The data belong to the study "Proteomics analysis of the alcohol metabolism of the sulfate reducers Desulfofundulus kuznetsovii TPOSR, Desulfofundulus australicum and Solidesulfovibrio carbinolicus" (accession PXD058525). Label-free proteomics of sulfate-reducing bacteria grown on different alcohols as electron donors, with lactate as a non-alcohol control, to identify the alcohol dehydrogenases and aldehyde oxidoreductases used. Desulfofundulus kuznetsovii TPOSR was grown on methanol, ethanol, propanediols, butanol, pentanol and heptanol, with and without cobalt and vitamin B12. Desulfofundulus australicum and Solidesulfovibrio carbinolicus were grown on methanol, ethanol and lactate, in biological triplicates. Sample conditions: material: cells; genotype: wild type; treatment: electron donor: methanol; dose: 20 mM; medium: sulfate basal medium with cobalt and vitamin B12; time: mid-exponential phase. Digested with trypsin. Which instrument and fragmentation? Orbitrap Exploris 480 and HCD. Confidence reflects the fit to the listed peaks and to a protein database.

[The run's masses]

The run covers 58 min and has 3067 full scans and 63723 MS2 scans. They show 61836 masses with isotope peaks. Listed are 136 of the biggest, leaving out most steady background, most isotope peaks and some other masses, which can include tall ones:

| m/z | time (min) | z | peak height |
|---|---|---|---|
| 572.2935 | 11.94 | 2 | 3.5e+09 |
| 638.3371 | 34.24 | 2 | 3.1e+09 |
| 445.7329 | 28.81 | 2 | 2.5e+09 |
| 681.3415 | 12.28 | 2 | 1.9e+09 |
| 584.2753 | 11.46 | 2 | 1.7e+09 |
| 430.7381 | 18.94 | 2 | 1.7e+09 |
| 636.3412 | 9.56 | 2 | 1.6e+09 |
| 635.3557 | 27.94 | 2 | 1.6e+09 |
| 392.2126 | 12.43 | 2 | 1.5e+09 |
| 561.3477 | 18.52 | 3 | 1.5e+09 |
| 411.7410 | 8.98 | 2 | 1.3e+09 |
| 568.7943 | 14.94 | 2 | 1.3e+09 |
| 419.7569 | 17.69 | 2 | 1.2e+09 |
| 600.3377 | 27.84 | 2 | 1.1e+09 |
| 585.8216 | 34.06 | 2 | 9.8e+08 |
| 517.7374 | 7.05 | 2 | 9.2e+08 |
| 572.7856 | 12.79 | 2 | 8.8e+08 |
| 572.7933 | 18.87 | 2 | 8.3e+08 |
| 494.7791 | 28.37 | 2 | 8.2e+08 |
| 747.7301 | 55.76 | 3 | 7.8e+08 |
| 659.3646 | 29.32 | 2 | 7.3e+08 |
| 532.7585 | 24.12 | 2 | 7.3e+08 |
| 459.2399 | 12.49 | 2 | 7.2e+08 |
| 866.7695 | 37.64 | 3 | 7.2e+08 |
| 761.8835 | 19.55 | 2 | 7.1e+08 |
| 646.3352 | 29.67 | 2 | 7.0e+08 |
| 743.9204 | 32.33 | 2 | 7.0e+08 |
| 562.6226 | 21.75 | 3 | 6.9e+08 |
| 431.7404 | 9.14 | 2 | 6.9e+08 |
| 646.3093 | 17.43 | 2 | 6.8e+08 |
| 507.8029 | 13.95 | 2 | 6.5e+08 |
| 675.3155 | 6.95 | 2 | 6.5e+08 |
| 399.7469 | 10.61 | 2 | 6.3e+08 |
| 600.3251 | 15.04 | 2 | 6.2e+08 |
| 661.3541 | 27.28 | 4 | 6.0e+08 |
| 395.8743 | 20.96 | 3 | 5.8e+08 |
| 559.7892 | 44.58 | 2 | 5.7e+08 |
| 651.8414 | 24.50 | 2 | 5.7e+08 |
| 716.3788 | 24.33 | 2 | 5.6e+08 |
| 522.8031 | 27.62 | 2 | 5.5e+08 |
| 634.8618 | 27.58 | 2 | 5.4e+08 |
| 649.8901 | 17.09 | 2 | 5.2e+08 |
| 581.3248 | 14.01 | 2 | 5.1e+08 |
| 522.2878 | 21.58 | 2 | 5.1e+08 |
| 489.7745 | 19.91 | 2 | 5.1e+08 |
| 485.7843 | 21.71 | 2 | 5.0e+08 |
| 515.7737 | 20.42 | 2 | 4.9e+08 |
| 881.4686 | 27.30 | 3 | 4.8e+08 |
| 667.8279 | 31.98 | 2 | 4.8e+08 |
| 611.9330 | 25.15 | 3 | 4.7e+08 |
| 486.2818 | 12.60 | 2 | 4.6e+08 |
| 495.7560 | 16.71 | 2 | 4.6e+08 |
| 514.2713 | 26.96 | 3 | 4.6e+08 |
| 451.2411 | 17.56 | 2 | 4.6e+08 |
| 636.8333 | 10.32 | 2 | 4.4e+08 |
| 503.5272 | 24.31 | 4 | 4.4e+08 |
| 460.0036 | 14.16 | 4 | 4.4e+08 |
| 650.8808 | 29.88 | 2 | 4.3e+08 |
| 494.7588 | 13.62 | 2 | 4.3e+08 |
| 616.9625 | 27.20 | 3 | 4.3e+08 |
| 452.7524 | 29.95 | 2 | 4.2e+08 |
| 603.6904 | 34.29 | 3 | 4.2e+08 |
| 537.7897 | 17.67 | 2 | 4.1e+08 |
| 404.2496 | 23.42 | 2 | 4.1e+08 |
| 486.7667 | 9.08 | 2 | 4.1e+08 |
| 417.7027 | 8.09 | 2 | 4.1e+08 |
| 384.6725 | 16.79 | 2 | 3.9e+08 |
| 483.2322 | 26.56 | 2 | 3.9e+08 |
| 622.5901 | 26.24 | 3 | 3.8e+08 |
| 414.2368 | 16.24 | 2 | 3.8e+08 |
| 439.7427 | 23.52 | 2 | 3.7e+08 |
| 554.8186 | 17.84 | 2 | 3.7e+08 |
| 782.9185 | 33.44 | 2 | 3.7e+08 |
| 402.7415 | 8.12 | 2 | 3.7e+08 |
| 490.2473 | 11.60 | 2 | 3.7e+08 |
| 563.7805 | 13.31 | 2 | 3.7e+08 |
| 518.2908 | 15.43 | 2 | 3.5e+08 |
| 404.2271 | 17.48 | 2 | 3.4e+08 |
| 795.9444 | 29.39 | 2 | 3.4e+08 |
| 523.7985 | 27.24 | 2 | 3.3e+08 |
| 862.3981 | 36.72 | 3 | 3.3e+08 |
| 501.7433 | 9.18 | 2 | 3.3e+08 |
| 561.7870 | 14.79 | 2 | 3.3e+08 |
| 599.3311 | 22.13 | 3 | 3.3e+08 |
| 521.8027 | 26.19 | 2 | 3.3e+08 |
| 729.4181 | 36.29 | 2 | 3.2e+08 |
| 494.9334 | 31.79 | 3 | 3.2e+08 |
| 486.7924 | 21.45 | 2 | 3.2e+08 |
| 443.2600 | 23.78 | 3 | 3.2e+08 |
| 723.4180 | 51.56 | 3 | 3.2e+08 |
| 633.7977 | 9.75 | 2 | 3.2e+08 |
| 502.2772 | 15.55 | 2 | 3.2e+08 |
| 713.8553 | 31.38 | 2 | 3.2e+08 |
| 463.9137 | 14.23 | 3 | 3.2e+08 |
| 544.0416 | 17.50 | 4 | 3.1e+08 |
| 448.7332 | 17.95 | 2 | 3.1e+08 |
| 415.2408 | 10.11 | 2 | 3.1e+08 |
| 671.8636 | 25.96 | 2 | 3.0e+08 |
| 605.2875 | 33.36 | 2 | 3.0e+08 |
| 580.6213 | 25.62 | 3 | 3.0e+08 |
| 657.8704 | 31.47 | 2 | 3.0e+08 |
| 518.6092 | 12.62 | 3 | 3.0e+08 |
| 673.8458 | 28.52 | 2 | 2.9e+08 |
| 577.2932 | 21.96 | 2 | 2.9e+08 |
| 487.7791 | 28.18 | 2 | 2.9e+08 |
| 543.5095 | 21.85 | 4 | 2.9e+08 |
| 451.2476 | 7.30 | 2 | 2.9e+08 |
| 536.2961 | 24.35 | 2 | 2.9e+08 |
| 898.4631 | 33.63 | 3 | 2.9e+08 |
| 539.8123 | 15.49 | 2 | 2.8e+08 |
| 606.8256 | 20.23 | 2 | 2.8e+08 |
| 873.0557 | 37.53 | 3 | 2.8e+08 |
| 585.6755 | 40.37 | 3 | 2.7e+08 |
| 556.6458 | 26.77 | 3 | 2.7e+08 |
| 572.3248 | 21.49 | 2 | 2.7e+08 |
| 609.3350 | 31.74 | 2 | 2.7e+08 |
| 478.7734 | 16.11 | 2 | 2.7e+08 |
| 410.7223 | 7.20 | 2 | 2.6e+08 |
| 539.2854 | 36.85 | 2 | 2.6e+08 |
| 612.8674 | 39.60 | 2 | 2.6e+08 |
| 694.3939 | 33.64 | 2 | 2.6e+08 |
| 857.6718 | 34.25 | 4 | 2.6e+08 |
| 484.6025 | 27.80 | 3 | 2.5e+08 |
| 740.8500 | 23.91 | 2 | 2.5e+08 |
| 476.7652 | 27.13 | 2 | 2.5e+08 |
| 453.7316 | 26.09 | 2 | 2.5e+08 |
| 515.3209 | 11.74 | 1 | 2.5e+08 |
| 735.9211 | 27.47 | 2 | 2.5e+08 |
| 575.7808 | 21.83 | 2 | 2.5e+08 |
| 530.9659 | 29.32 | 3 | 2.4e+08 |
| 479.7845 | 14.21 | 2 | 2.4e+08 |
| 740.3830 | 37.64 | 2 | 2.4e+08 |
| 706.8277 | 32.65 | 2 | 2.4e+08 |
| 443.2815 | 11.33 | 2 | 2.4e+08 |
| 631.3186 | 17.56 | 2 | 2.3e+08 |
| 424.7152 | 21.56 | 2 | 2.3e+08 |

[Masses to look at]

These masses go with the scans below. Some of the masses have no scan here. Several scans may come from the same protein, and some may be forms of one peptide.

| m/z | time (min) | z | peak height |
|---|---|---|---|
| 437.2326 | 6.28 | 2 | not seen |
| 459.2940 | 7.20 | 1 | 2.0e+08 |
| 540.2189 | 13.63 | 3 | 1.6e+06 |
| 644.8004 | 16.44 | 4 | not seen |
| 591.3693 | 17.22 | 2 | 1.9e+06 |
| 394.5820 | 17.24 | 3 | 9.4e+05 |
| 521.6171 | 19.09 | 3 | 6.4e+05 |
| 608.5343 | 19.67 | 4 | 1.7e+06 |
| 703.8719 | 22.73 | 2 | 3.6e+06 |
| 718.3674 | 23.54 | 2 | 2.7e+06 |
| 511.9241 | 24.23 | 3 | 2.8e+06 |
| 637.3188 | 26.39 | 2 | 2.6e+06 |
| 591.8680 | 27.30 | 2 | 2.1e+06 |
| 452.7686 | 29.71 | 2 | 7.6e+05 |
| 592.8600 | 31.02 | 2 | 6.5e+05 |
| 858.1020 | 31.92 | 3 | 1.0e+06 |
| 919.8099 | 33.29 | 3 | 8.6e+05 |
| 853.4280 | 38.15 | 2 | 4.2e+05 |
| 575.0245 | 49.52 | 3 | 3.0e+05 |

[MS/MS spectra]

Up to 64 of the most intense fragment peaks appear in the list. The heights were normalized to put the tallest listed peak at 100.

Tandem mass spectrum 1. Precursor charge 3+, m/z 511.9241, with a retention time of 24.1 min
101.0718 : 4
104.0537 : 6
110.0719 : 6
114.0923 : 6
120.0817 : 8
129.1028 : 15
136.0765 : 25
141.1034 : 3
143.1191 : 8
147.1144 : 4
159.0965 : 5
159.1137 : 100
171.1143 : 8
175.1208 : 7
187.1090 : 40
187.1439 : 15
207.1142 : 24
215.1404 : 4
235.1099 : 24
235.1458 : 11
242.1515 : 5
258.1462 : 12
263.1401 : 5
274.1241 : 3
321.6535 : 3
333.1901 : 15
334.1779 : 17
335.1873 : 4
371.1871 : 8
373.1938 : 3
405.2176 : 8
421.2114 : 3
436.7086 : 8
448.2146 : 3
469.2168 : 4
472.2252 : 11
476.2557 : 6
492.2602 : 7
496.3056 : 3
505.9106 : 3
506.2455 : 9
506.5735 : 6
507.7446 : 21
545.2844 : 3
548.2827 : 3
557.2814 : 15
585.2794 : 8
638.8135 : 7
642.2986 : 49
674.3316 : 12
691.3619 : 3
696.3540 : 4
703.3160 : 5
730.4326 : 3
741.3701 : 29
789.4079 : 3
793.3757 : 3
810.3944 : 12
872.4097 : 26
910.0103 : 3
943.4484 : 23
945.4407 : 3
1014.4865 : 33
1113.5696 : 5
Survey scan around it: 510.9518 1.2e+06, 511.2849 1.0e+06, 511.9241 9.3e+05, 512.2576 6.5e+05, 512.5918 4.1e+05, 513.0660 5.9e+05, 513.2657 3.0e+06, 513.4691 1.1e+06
Top candidate: SVAYVAAMVGHDGTR, 99%
From: Universal stress protein (C3Y92_10965, A0A4P6HL61, Solidesulfovibrio carbinolicus)
Peak annotations:
175.12 → y(1)
333.19 → y(3)
448.21 → y(4)
585.28 → y(5)
642.30 → y(6)
321.65 → y(6) 2+
741.37 → y(7)
371.19 → y(7) 2+
872.41 → y(8)
436.71 → y(8) 2+
943.45 → y(9)
472.23 → y(9) 2+
1014.49 → y(10)
507.74 → y(10) 2+
557.28 → y(11) 2+
638.81 → y(12) 2+
674.33 → y(13) 2+
187.11 → b(2)
258.15 → b(3)
421.21 → b(4)
159.11 → a(2)
506.25 → p-NH3 3+
143.12 → internal VA-CO
171.11 → internal VA
207.11 → internal AY-CO
235.11 → internal AY
235.15 → internal YV-CO
242.15 → internal VAA
263.14 → internal YV
274.12 → internal AAM
334.18 → internal VAY
373.19 → internal VAAM
405.22 → internal AYVA
104.05 → imm(M)
110.07 → imm(H)
136.08 → imm(Y)

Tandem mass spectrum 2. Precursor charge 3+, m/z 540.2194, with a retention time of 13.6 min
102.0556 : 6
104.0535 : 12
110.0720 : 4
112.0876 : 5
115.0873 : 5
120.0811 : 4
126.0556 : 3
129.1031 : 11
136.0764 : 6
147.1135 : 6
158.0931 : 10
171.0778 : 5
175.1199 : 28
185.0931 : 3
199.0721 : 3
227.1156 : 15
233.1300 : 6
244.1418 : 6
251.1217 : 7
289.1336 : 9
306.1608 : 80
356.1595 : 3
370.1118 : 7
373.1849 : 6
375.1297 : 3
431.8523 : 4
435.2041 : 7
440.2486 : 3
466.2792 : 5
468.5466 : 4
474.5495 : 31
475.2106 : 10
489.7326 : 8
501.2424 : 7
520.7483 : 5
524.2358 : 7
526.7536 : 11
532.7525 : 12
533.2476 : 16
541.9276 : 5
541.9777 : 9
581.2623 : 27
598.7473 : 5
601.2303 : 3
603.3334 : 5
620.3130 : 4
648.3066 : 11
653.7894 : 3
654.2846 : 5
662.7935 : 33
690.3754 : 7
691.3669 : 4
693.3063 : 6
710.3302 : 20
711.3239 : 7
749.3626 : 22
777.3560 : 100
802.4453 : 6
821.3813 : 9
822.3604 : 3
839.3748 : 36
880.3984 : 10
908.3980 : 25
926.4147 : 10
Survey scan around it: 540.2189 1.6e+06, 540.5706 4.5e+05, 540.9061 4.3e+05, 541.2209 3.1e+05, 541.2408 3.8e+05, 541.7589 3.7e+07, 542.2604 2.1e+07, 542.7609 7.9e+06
Top candidate: no peptide assigned

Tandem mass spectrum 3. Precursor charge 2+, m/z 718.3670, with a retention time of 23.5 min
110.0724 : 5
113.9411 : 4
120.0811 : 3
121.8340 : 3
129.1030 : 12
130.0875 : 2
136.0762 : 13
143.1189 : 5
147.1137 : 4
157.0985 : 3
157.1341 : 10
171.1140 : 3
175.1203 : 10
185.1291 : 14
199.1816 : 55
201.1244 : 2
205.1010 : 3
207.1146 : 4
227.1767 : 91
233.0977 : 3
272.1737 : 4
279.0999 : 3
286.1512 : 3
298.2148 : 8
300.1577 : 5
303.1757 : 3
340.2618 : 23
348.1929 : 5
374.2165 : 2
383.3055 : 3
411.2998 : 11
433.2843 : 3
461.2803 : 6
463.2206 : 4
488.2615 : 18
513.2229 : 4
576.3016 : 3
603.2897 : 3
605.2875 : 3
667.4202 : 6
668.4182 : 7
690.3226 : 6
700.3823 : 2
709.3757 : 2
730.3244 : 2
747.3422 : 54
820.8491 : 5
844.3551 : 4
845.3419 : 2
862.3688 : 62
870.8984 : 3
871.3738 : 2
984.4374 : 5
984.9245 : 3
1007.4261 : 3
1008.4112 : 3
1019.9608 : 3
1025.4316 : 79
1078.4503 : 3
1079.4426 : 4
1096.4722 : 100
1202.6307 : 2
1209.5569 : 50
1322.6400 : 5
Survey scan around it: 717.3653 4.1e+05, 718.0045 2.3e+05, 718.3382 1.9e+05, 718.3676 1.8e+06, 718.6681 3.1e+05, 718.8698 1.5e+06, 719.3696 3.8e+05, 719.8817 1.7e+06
Top candidate: ILIAYDGSDNAQR, 99%
From: Universal stress protein (C3Y92_10965, A0A4P6HL61, Solidesulfovibrio carbinolicus)
Peak annotations:
175.12 → y(1)
303.18 → y(2)
374.22 → y(3)
488.26 → y(4)
603.29 → y(5)
690.32 → y(6)
747.34 → y(7)
862.37 → y(8)
1025.43 → y(9)
513.22 → y(9) 2+
1096.47 → y(10)
1209.56 → y(11)
605.29 → y(11) 2+
1322.64 → y(12)
227.18 → b(2)
340.26 → b(3)
411.30 → b(4)
286.15 → y(2)-NH3
730.32 → y(7)-NH3
844.36 → y(8)-H2O
845.34 → y(8)-NH3
1007.43 → y(9)-H2O
1008.41 → y(9)-NH3
1078.45 → y(10)-H2O
1079.44 → y(10)-NH3
199.18 → a(2)
383.31 → a(4)
157.13 → internal IA-CO
185.13 → internal IA
279.10 → internal YD
298.21 → internal LIA
348.19 → internal IAY
461.28 → internal LIAY
463.22 → internal IAYD
136.08 → imm(Y)

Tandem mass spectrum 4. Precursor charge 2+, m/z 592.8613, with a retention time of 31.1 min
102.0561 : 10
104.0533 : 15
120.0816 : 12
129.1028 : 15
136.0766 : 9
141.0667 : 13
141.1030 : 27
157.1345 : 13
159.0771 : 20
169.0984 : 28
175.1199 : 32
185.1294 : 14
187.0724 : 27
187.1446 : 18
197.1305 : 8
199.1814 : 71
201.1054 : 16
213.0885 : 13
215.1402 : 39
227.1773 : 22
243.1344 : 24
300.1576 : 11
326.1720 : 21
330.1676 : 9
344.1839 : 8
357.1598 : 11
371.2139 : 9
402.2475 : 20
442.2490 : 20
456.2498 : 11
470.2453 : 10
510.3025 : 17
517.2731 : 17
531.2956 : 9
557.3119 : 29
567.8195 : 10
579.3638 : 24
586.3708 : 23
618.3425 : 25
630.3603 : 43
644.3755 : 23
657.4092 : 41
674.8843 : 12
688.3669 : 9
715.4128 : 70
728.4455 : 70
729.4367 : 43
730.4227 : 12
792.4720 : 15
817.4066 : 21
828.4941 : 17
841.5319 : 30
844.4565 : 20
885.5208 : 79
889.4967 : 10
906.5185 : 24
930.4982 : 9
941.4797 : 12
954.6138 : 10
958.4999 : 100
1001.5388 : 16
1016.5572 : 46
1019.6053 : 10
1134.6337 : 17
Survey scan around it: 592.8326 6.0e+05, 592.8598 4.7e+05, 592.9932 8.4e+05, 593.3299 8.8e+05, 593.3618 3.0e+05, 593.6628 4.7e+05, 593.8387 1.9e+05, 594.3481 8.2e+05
Top candidate: ETLLAAGQLIR, 90%
From: Molybdopterin dehydrogenase (C3Y92_15910, A0A4P6HPL2, Solidesulfovibrio carbinolicus)
Peak annotations:
175.12 → y(1)
586.37 → y(5)
657.41 → y(6)
728.45 → y(7)
841.53 → y(8)
954.61 → y(9)
344.18 → b(3)
213.09 → b(2)-H2O
326.17 → b(3)-H2O
102.06 → a(1)
Probable co-eluting peptide: GELEITDLNNVYLKR/3 at m/z 593.00, with b(2) 187.07, b(3) 300.16, y(4) 579.36, y(6) 792.47, y(7) 906.52, y(8) 1019.61, y(9) 1134.63

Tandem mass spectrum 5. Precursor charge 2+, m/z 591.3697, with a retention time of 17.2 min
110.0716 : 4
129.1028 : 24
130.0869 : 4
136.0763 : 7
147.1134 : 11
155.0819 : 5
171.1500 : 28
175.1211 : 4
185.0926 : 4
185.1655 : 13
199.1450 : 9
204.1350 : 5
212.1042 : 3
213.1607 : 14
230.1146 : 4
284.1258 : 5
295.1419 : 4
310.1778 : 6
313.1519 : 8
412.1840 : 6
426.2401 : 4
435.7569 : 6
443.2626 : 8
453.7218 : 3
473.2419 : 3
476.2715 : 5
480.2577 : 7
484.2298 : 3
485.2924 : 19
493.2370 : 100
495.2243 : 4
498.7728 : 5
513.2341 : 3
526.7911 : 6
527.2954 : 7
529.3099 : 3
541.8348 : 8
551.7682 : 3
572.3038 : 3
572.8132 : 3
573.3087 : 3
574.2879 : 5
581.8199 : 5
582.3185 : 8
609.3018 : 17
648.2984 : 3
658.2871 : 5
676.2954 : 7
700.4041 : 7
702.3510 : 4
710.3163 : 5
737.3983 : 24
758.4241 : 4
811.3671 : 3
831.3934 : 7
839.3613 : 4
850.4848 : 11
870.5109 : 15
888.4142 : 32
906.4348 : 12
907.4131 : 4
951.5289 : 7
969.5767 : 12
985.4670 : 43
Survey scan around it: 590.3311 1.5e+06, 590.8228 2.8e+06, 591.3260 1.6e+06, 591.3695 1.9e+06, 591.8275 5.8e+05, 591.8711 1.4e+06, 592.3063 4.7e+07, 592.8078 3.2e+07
Top candidate: VLVGLKEPAAGK, 99%
From: Polyamine ABC transporter ATP-binding protein (C3Y92_05455, A0A4P6HI47, Solidesulfovibrio carbinolicus)
Peak annotations:
147.11 → y(1)
204.14 → y(2)
443.26 → y(5)
572.30 → y(6)
700.40 → y(7)
870.51 → y(9)
435.76 → y(9) 2+
969.58 → y(10)
485.29 → y(10) 2+
541.83 → y(11) 2+
213.16 → b(2)
129.10 → y(1)-H2O
130.09 → y(1)-NH3
426.24 → y(5)-NH3
185.17 → a(2)
Probable co-eluting peptide: VVPGEQTYYK/2 at m/z 592.31, with b(2) 199.15, y(2) 310.18, y(3) 473.24, y(4) 574.29, y(5) 702.35, y(6) 831.39, y(7) 888.41, y(8) 985.47

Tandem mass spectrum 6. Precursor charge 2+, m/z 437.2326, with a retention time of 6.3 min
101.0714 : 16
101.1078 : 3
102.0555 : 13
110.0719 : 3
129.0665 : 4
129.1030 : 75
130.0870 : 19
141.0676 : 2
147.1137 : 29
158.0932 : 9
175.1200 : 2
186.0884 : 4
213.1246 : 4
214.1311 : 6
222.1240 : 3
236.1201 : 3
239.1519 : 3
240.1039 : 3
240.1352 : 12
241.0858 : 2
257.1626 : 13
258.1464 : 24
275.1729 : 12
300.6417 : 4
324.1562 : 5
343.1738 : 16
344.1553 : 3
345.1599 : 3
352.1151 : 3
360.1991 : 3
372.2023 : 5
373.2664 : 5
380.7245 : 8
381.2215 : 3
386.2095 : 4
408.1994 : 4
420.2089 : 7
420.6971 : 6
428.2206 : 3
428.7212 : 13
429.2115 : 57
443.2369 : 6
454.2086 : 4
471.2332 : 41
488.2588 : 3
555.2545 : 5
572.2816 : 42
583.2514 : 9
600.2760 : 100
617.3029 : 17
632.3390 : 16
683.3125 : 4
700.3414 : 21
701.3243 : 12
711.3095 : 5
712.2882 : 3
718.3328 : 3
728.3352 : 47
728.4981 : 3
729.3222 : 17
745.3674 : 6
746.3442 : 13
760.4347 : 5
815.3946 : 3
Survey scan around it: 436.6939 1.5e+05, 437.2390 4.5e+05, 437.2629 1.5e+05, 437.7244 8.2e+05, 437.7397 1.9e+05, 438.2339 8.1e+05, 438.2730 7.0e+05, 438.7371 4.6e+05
Top candidate: RGQEQQK, 95%
From: Polyamine ABC transporter ATP-binding protein (C3Y92_05455, A0A4P6HI47, Solidesulfovibrio carbinolicus)
Peak annotations:
147.11 → y(1)
275.17 → y(2)
214.13 → b(2)
471.23 → b(4)
236.12 → b(4) 2+
129.10 → y(1)-H2O
130.09 → y(1)-NH3
257.16 → y(2)-H2O
258.15 → y(2)-NH3
386.21 → y(3)-NH3
454.21 → b(4)-NH3
443.24 → a(4)
428.72 → p-NH3 2+
101.07 → imm(Q)
101.11 → imm(K)
102.06 → imm(E)

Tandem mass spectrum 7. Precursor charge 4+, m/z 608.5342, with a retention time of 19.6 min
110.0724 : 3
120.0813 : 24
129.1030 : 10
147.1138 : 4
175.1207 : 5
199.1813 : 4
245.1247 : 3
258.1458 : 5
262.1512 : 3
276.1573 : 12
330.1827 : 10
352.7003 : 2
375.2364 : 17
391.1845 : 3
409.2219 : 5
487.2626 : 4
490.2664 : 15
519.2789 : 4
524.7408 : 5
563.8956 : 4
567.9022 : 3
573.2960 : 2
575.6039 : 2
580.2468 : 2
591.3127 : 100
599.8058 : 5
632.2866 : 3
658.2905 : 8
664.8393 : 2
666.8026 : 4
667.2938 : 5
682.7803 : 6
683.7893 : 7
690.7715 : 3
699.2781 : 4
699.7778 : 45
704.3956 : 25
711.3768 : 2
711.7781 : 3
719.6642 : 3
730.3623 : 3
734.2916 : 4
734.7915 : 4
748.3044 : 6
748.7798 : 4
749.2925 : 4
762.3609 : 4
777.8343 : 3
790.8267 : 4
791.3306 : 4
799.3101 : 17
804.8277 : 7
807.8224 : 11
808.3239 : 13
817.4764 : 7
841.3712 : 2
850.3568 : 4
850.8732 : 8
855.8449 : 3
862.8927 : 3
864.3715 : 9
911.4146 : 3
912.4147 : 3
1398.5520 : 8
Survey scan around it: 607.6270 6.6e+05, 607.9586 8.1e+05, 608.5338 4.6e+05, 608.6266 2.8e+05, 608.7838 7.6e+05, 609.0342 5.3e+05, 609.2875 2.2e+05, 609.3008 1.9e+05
Top candidate: no reliable match

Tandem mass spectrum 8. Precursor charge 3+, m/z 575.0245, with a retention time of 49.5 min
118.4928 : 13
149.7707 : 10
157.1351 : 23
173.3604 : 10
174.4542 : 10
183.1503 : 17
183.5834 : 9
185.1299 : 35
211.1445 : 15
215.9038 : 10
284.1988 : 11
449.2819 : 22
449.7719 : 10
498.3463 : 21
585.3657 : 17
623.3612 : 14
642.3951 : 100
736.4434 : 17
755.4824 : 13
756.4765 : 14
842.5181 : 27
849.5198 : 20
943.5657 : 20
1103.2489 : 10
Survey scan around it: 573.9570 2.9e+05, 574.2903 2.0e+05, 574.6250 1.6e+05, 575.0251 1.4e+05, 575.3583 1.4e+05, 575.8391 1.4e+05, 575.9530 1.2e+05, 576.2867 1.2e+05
Top candidate: LAVLAQALTSLGSPLIR, 99%
From: Molybdopterin dehydrogenase (C3Y92_15910, A0A4P6HPL2, Solidesulfovibrio carbinolicus)
Peak annotations:
498.35 → y(4)
642.40 → y(6)
755.48 → y(7)
842.52 → y(8)
943.57 → y(9)
185.13 → b(2)
284.20 → b(3)
157.14 → a(2)
183.15 → internal PL-CO
211.14 → internal PL

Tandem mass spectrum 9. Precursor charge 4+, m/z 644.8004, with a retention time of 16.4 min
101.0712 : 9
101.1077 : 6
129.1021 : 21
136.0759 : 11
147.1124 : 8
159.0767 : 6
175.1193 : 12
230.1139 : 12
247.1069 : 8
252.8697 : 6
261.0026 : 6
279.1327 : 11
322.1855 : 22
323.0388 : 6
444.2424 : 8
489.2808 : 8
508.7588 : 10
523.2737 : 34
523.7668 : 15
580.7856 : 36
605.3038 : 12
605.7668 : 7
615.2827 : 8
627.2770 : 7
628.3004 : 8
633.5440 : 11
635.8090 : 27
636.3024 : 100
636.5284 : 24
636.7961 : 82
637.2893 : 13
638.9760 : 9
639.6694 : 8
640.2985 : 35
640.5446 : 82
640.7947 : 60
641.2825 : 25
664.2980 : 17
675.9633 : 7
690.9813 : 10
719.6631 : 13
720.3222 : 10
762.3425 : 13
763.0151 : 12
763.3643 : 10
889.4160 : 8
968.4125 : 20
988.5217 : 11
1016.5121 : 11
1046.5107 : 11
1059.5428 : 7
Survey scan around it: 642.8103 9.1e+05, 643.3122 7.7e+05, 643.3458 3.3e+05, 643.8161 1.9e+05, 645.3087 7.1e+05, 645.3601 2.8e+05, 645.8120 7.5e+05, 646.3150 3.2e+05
Top candidate: no reliable match

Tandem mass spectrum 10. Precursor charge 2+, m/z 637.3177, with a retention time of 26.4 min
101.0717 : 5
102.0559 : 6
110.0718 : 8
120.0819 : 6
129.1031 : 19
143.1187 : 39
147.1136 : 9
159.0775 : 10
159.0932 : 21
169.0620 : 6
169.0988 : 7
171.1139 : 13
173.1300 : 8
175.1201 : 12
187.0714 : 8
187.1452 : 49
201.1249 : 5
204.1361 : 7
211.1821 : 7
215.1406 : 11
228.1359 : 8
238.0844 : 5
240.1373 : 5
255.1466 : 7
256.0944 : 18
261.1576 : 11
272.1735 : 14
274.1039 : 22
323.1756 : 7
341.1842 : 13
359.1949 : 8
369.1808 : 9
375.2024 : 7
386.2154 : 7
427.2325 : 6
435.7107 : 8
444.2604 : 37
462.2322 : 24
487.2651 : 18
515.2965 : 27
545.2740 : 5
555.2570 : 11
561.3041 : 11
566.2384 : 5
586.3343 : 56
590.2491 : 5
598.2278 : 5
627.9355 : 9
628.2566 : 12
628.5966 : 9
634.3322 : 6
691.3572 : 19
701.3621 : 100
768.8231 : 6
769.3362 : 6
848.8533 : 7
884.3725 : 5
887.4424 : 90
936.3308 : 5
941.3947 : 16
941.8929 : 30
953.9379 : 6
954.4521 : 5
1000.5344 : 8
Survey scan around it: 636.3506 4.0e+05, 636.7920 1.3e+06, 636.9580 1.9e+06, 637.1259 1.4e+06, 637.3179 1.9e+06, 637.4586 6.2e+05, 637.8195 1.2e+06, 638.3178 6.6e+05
Top candidate: EGSLWDAAPATR, 99%
From: Polyamine ABC transporter ATP-binding protein (C3Y92_05455, A0A4P6HI47, Solidesulfovibrio carbinolicus)
Peak annotations:
175.12 → y(1)
444.26 → y(4)
515.30 → y(5)
586.33 → y(6)
701.36 → y(7)
887.44 → y(8)
1000.53 → y(9)
187.07 → b(2)
274.10 → b(3)
427.23 → y(4)-NH3
435.71 → y(8)-NH3 2+
169.06 → b(2)-H2O
256.09 → b(3)-H2O
369.18 → b(4)-H2O
555.26 → b(5)-H2O
102.06 → a(1)
159.08 → a(2)
169.10 → internal AP
173.13 → internal SL-CO
201.12 → internal SL
240.14 → internal AAP
341.18 → internal APAT
159.09 → imm(W)

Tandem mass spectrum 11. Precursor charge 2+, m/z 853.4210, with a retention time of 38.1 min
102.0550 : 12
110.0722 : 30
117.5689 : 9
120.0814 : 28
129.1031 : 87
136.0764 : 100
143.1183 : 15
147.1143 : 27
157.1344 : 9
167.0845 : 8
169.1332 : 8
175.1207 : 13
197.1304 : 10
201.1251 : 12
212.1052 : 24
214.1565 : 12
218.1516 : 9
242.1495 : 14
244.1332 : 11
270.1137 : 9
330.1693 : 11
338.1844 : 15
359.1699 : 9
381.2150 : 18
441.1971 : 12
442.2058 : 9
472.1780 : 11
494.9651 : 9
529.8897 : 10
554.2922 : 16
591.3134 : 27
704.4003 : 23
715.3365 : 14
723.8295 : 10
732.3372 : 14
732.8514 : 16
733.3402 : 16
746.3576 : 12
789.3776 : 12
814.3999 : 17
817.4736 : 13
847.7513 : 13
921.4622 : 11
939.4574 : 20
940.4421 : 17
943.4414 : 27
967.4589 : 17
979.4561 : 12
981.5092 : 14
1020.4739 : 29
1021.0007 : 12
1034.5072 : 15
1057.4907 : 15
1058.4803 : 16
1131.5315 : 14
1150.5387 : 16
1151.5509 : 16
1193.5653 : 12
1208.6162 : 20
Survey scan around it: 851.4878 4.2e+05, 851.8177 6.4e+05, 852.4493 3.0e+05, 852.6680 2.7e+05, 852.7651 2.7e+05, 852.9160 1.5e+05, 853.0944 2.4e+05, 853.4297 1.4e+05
Top candidate: no reliable match

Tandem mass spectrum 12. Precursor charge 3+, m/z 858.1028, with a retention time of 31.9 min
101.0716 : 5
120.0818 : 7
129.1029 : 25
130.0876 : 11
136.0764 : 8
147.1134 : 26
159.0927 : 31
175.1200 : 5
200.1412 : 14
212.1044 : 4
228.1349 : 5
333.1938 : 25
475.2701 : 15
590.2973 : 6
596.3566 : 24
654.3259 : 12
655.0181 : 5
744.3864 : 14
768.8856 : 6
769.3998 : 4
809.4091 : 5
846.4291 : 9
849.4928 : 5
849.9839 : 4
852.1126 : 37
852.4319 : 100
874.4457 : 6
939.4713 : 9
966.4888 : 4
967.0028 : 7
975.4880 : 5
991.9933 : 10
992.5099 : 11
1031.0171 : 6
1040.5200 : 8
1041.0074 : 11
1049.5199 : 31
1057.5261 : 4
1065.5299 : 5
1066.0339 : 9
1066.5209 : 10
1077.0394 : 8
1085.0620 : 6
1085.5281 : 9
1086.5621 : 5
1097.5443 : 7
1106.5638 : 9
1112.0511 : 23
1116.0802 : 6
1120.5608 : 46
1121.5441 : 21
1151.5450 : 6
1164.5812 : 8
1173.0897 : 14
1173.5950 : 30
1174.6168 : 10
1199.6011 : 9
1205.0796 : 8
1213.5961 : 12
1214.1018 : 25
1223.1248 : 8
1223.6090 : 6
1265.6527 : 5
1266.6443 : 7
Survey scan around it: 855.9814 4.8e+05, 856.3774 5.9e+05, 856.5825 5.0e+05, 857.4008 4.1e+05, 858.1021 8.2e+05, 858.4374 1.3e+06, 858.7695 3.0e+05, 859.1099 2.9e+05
Top candidate: QVDVAAIERPADRDLFADDAAWK, 90%
From: Universal stress protein (C3Y92_10965, A0A4P6HL61, Solidesulfovibrio carbinolicus)
Peak annotations:
147.11 → y(1)
333.19 → y(2)
475.27 → y(4)
590.30 → y(5)
1151.55 → y(10)
654.33 → y(11) 2+
1066.03 → y(19) 2+
1173.09 → y(21) 2+
228.13 → b(2)
1265.65 → b(12)
768.89 → b(14) 2+
991.99 → b(18) 2+
1049.52 → b(19) 2+
1120.56 → b(21) 2+
1213.60 → b(22) 2+
129.10 → y(1)-H2O
130.09 → y(1)-NH3
1057.53 → y(19)-NH3 2+
1106.56 → y(20)-H2O 2+
1164.58 → y(21)-NH3 2+
1214.10 → y(22)-NH3 2+
809.41 → b(8)-NH3
1040.52 → b(19)-H2O 2+
1041.01 → b(19)-NH3 2+
1112.05 → b(21)-NH3 2+
1205.08 → b(22)-NH3 2+
101.07 → a(1)
200.14 → a(2)
852.43 → p-NH3 3+
120.08 → imm(F)
159.09 → imm(W)
1173.60 → y(21) 2+ isotope

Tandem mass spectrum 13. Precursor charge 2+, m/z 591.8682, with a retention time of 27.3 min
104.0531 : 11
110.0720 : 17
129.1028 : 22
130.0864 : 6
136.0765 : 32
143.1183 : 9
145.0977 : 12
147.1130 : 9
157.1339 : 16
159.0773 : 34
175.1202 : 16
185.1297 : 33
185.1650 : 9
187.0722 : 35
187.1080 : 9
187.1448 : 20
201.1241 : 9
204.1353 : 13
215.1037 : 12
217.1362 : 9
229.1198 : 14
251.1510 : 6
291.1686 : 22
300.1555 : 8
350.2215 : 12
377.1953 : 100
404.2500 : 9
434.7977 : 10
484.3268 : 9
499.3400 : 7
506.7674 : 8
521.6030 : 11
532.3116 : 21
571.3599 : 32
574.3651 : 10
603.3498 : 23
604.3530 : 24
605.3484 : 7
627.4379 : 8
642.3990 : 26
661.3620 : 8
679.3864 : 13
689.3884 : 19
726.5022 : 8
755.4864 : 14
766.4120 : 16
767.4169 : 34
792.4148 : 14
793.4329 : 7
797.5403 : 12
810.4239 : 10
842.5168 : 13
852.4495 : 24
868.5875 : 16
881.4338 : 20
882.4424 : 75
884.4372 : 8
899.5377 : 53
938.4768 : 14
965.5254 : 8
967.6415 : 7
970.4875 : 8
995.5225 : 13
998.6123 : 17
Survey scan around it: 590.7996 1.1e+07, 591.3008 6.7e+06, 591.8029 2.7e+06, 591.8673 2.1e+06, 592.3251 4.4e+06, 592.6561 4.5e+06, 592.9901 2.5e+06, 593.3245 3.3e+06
Top candidate: LAVGSLAPTVVR, 99%
From: Molybdopterin dehydrogenase (C3Y92_15910, A0A4P6HPL2, Solidesulfovibrio carbinolicus)
Peak annotations:
175.12 → y(1)
571.36 → y(5)
642.40 → y(6)
755.49 → y(7)
842.52 → y(8)
899.54 → y(9)
998.61 → y(10)
185.13 → b(2)
157.13 → a(2)
Probable co-eluting peptide: DAIDYAGALSGK/2 at m/z 590.80, with y(1) 147.11, b(2) 187.07, y(2) 204.14, y(3) 291.17, b(3) 300.16, y(6) 532.31, y(7) 603.35, y(8) 766.41

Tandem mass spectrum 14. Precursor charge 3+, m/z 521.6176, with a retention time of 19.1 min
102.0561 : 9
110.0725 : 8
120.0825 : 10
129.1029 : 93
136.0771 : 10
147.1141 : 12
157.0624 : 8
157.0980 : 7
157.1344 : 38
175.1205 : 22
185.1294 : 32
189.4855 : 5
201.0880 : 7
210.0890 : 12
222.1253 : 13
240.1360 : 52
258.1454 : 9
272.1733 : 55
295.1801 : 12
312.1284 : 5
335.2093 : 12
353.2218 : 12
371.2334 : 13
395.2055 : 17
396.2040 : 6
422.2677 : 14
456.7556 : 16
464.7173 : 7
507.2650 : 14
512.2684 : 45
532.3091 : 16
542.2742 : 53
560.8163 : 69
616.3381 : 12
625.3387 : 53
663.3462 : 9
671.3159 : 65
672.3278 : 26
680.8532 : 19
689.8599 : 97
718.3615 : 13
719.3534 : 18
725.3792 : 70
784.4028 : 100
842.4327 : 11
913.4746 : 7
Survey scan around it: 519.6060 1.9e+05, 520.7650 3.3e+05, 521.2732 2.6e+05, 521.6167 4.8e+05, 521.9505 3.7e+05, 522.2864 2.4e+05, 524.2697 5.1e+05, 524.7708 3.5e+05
Top candidate: LAEEGGYGTVVVGRR, 99%
From: Universal stress protein (C3Y92_10965, A0A4P6HL61, Solidesulfovibrio carbinolicus)
Peak annotations:
175.12 → y(1)
422.27 → y(8) 2+
532.31 → y(10) 2+
560.82 → y(11) 2+
625.34 → y(12) 2+
689.86 → y(13) 2+
725.38 → y(14) 2+
185.13 → b(2)
616.34 → y(12)-H2O 2+
680.85 → y(13)-H2O 2+
157.13 → a(2)
102.06 → imm(E)
136.08 → imm(Y)
Probable co-eluting peptide: EKLEFYGR/2 at m/z 521.27, with b(2) 258.15, b(3) 371.23, y(3) 395.21, y(4) 542.27, y(5) 671.32, y(6) 784.40

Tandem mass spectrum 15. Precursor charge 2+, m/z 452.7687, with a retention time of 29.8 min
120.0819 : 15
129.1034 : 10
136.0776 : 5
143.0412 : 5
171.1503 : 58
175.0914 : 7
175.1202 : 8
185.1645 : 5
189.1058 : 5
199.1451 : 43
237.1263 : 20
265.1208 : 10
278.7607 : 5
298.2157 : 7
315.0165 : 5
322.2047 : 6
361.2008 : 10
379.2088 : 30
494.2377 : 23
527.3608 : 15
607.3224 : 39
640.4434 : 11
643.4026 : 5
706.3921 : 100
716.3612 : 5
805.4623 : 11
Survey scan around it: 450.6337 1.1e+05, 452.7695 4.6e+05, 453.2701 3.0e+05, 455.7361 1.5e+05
Top candidate: VVVLDFGR, 99%
From: ABC transporter ATP-binding protein (C3Y92_15950, A0A4P6HR11, Solidesulfovibrio carbinolicus)
Peak annotations:
175.12 → y(1)
379.21 → y(3)
494.24 → y(4)
607.32 → y(5)
706.39 → y(6)
805.46 → y(7)
199.15 → b(2)
298.22 → b(3)
361.20 → y(3)-H2O
171.15 → a(2)
120.08 → imm(F)

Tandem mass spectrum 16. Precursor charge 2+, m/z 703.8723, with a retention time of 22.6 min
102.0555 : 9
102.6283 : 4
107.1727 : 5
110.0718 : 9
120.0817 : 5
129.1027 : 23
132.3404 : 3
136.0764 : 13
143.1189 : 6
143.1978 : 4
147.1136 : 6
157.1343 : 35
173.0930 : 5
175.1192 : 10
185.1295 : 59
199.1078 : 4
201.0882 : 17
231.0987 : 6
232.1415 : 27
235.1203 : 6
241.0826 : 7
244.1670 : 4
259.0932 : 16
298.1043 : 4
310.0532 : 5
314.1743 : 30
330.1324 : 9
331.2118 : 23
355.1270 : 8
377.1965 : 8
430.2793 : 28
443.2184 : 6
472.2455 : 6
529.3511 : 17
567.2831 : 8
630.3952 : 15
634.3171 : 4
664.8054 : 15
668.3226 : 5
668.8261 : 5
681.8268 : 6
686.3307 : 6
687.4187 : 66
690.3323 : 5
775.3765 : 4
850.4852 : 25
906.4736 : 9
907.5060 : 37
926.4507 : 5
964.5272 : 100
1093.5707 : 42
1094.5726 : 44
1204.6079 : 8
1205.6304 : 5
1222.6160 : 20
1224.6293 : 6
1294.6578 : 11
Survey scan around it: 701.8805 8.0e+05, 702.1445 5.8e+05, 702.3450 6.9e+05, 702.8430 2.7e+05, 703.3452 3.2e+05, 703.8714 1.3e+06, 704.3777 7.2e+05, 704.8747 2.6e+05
Top candidate: LAEEGGYGTVVVGR, 99%
From: Universal stress protein (C3Y92_10965, A0A4P6HL61, Solidesulfovibrio carbinolicus)
Peak annotations:
175.12 → y(1)
232.14 → y(2)
331.21 → y(3)
430.28 → y(4)
529.35 → y(5)
630.40 → y(6)
687.42 → y(7)
850.49 → y(8)
907.51 → y(9)
964.53 → y(10)
1093.57 → y(11)
1222.62 → y(12)
185.13 → b(2)
314.17 → b(3)
443.22 → b(4)
1204.61 → y(12)-H2O
157.13 → a(2)
173.09 → internal AE-CO
201.09 → internal AE
231.10 → internal EE-CO
241.08 → internal EE-H2O
259.09 → internal EE
330.13 → internal AEE
102.06 → imm(E)
136.08 → imm(Y)
1094.57 → y(11) isotope

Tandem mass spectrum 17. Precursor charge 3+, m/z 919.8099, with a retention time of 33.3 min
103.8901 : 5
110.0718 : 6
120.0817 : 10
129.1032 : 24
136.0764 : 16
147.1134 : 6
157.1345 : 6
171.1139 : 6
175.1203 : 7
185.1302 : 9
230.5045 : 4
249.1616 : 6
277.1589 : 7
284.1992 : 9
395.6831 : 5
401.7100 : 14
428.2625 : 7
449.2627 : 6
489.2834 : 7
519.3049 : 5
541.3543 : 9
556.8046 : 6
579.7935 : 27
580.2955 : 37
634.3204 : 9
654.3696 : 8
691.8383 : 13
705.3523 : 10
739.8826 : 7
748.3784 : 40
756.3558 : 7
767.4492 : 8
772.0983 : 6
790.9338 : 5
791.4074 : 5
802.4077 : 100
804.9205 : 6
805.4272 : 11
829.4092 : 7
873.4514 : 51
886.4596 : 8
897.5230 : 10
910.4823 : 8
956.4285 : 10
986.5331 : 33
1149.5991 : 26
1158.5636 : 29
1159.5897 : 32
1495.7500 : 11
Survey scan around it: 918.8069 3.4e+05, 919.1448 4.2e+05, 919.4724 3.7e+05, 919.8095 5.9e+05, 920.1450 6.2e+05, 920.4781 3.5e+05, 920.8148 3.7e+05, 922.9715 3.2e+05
Top candidate: ISARLPEAGQEDLDIYLAPSEGSAVR, 90%
From: Uncharacterized protein (C3Y92_11325, A0A4P6I1V3, Solidesulfovibrio carbinolicus)
Peak annotations:
175.12 → y(1)
489.28 → y(5)
705.35 → y(7)
802.41 → y(8)
401.71 → y(8) 2+
873.45 → y(9)
986.53 → y(10)
1149.60 → y(11)
428.26 → b(4)
541.35 → b(5)
767.45 → b(7)
634.32 → b(12) 2+
1495.75 → b(14)
748.38 → b(14) 2+
804.92 → b(15) 2+
886.46 → b(16) 2+
157.13 → internal LA-CO
171.11 → internal AV
185.13 → internal LA
249.16 → internal IY-CO
277.16 → internal IY
136.08 → imm(Y)
805.43 → b(15) 2+ isotope

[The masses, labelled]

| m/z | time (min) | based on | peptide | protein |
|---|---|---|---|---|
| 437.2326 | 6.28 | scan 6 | RGQEQQK | Polyamine ABC transporter ATP-binding protein (A0A4P6HI47) |
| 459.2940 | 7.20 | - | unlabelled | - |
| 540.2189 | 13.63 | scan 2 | unlabelled | - |
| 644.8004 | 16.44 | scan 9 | unlabelled | - |
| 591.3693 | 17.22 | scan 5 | VLVGLKEPAAGK | Polyamine ABC transporter ATP-binding protein (A0A4P6HI47) |
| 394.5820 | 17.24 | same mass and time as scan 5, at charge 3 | VLVGLKEPAAGK | Polyamine ABC transporter ATP-binding protein (A0A4P6HI47) |
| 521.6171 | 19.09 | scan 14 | LAEEGGYGTVVVGRR | Universal stress protein (A0A4P6HL61) |
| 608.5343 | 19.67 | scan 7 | unlabelled | - |
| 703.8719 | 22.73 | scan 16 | LAEEGGYGTVVVGR | Universal stress protein (A0A4P6HL61) |
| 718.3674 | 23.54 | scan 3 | ILIAYDGSDNAQR | Universal stress protein (A0A4P6HL61) |
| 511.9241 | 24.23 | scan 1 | SVAYVAAMVGHDGTR | Universal stress protein (A0A4P6HL61) |
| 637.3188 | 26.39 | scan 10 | EGSLWDAAPATR | Polyamine ABC transporter ATP-binding protein (A0A4P6HI47) |
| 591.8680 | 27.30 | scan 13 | LAVGSLAPTVVR | Molybdopterin dehydrogenase (A0A4P6HPL2) |
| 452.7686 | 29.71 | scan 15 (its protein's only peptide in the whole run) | VVVLDFGR | ABC transporter ATP-binding protein (A0A4P6HR11) (rests on one peptide) |
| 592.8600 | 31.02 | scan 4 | ETLLAAGQLIR | Molybdopterin dehydrogenase (A0A4P6HPL2) |
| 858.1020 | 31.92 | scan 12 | QVDVAAIERPADRDLFADDAAWK | Universal stress protein (A0A4P6HL61) |
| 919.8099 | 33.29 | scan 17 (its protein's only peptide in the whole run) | ISARLPEAGQEDLDIYLAPSEGSAVR | Uncharacterized protein (A0A4P6I1V3) (rests on one peptide) |
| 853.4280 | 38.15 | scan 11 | unlabelled | - |
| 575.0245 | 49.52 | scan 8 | LAVLAQALTSLGSPLIR | Molybdopterin dehydrogenase (A0A4P6HPL2) |

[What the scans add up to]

- Scans 1, 3, 12, 14 and 16: 5 peptides of Universal stress protein (C3Y92_10965, A0A4P6HL61, Solidesulfovibrio carbinolicus). These scans cover residues 6-56 and 118-132 of its 162 residues.
- Scans 4, 8 and 13: 3 peptides of Molybdopterin dehydrogenase (C3Y92_15910, A0A4P6HPL2, Solidesulfovibrio carbinolicus). These scans cover residues 83-99, 208-219 and 235-245 of its 275 residues.
- Scans 5, 6 and 10: 3 peptides of Polyamine ABC transporter ATP-binding protein (C3Y92_05455, A0A4P6HI47, Solidesulfovibrio carbinolicus). These scans cover residues 65-76, 81-92 and 261-267 of its 269 residues.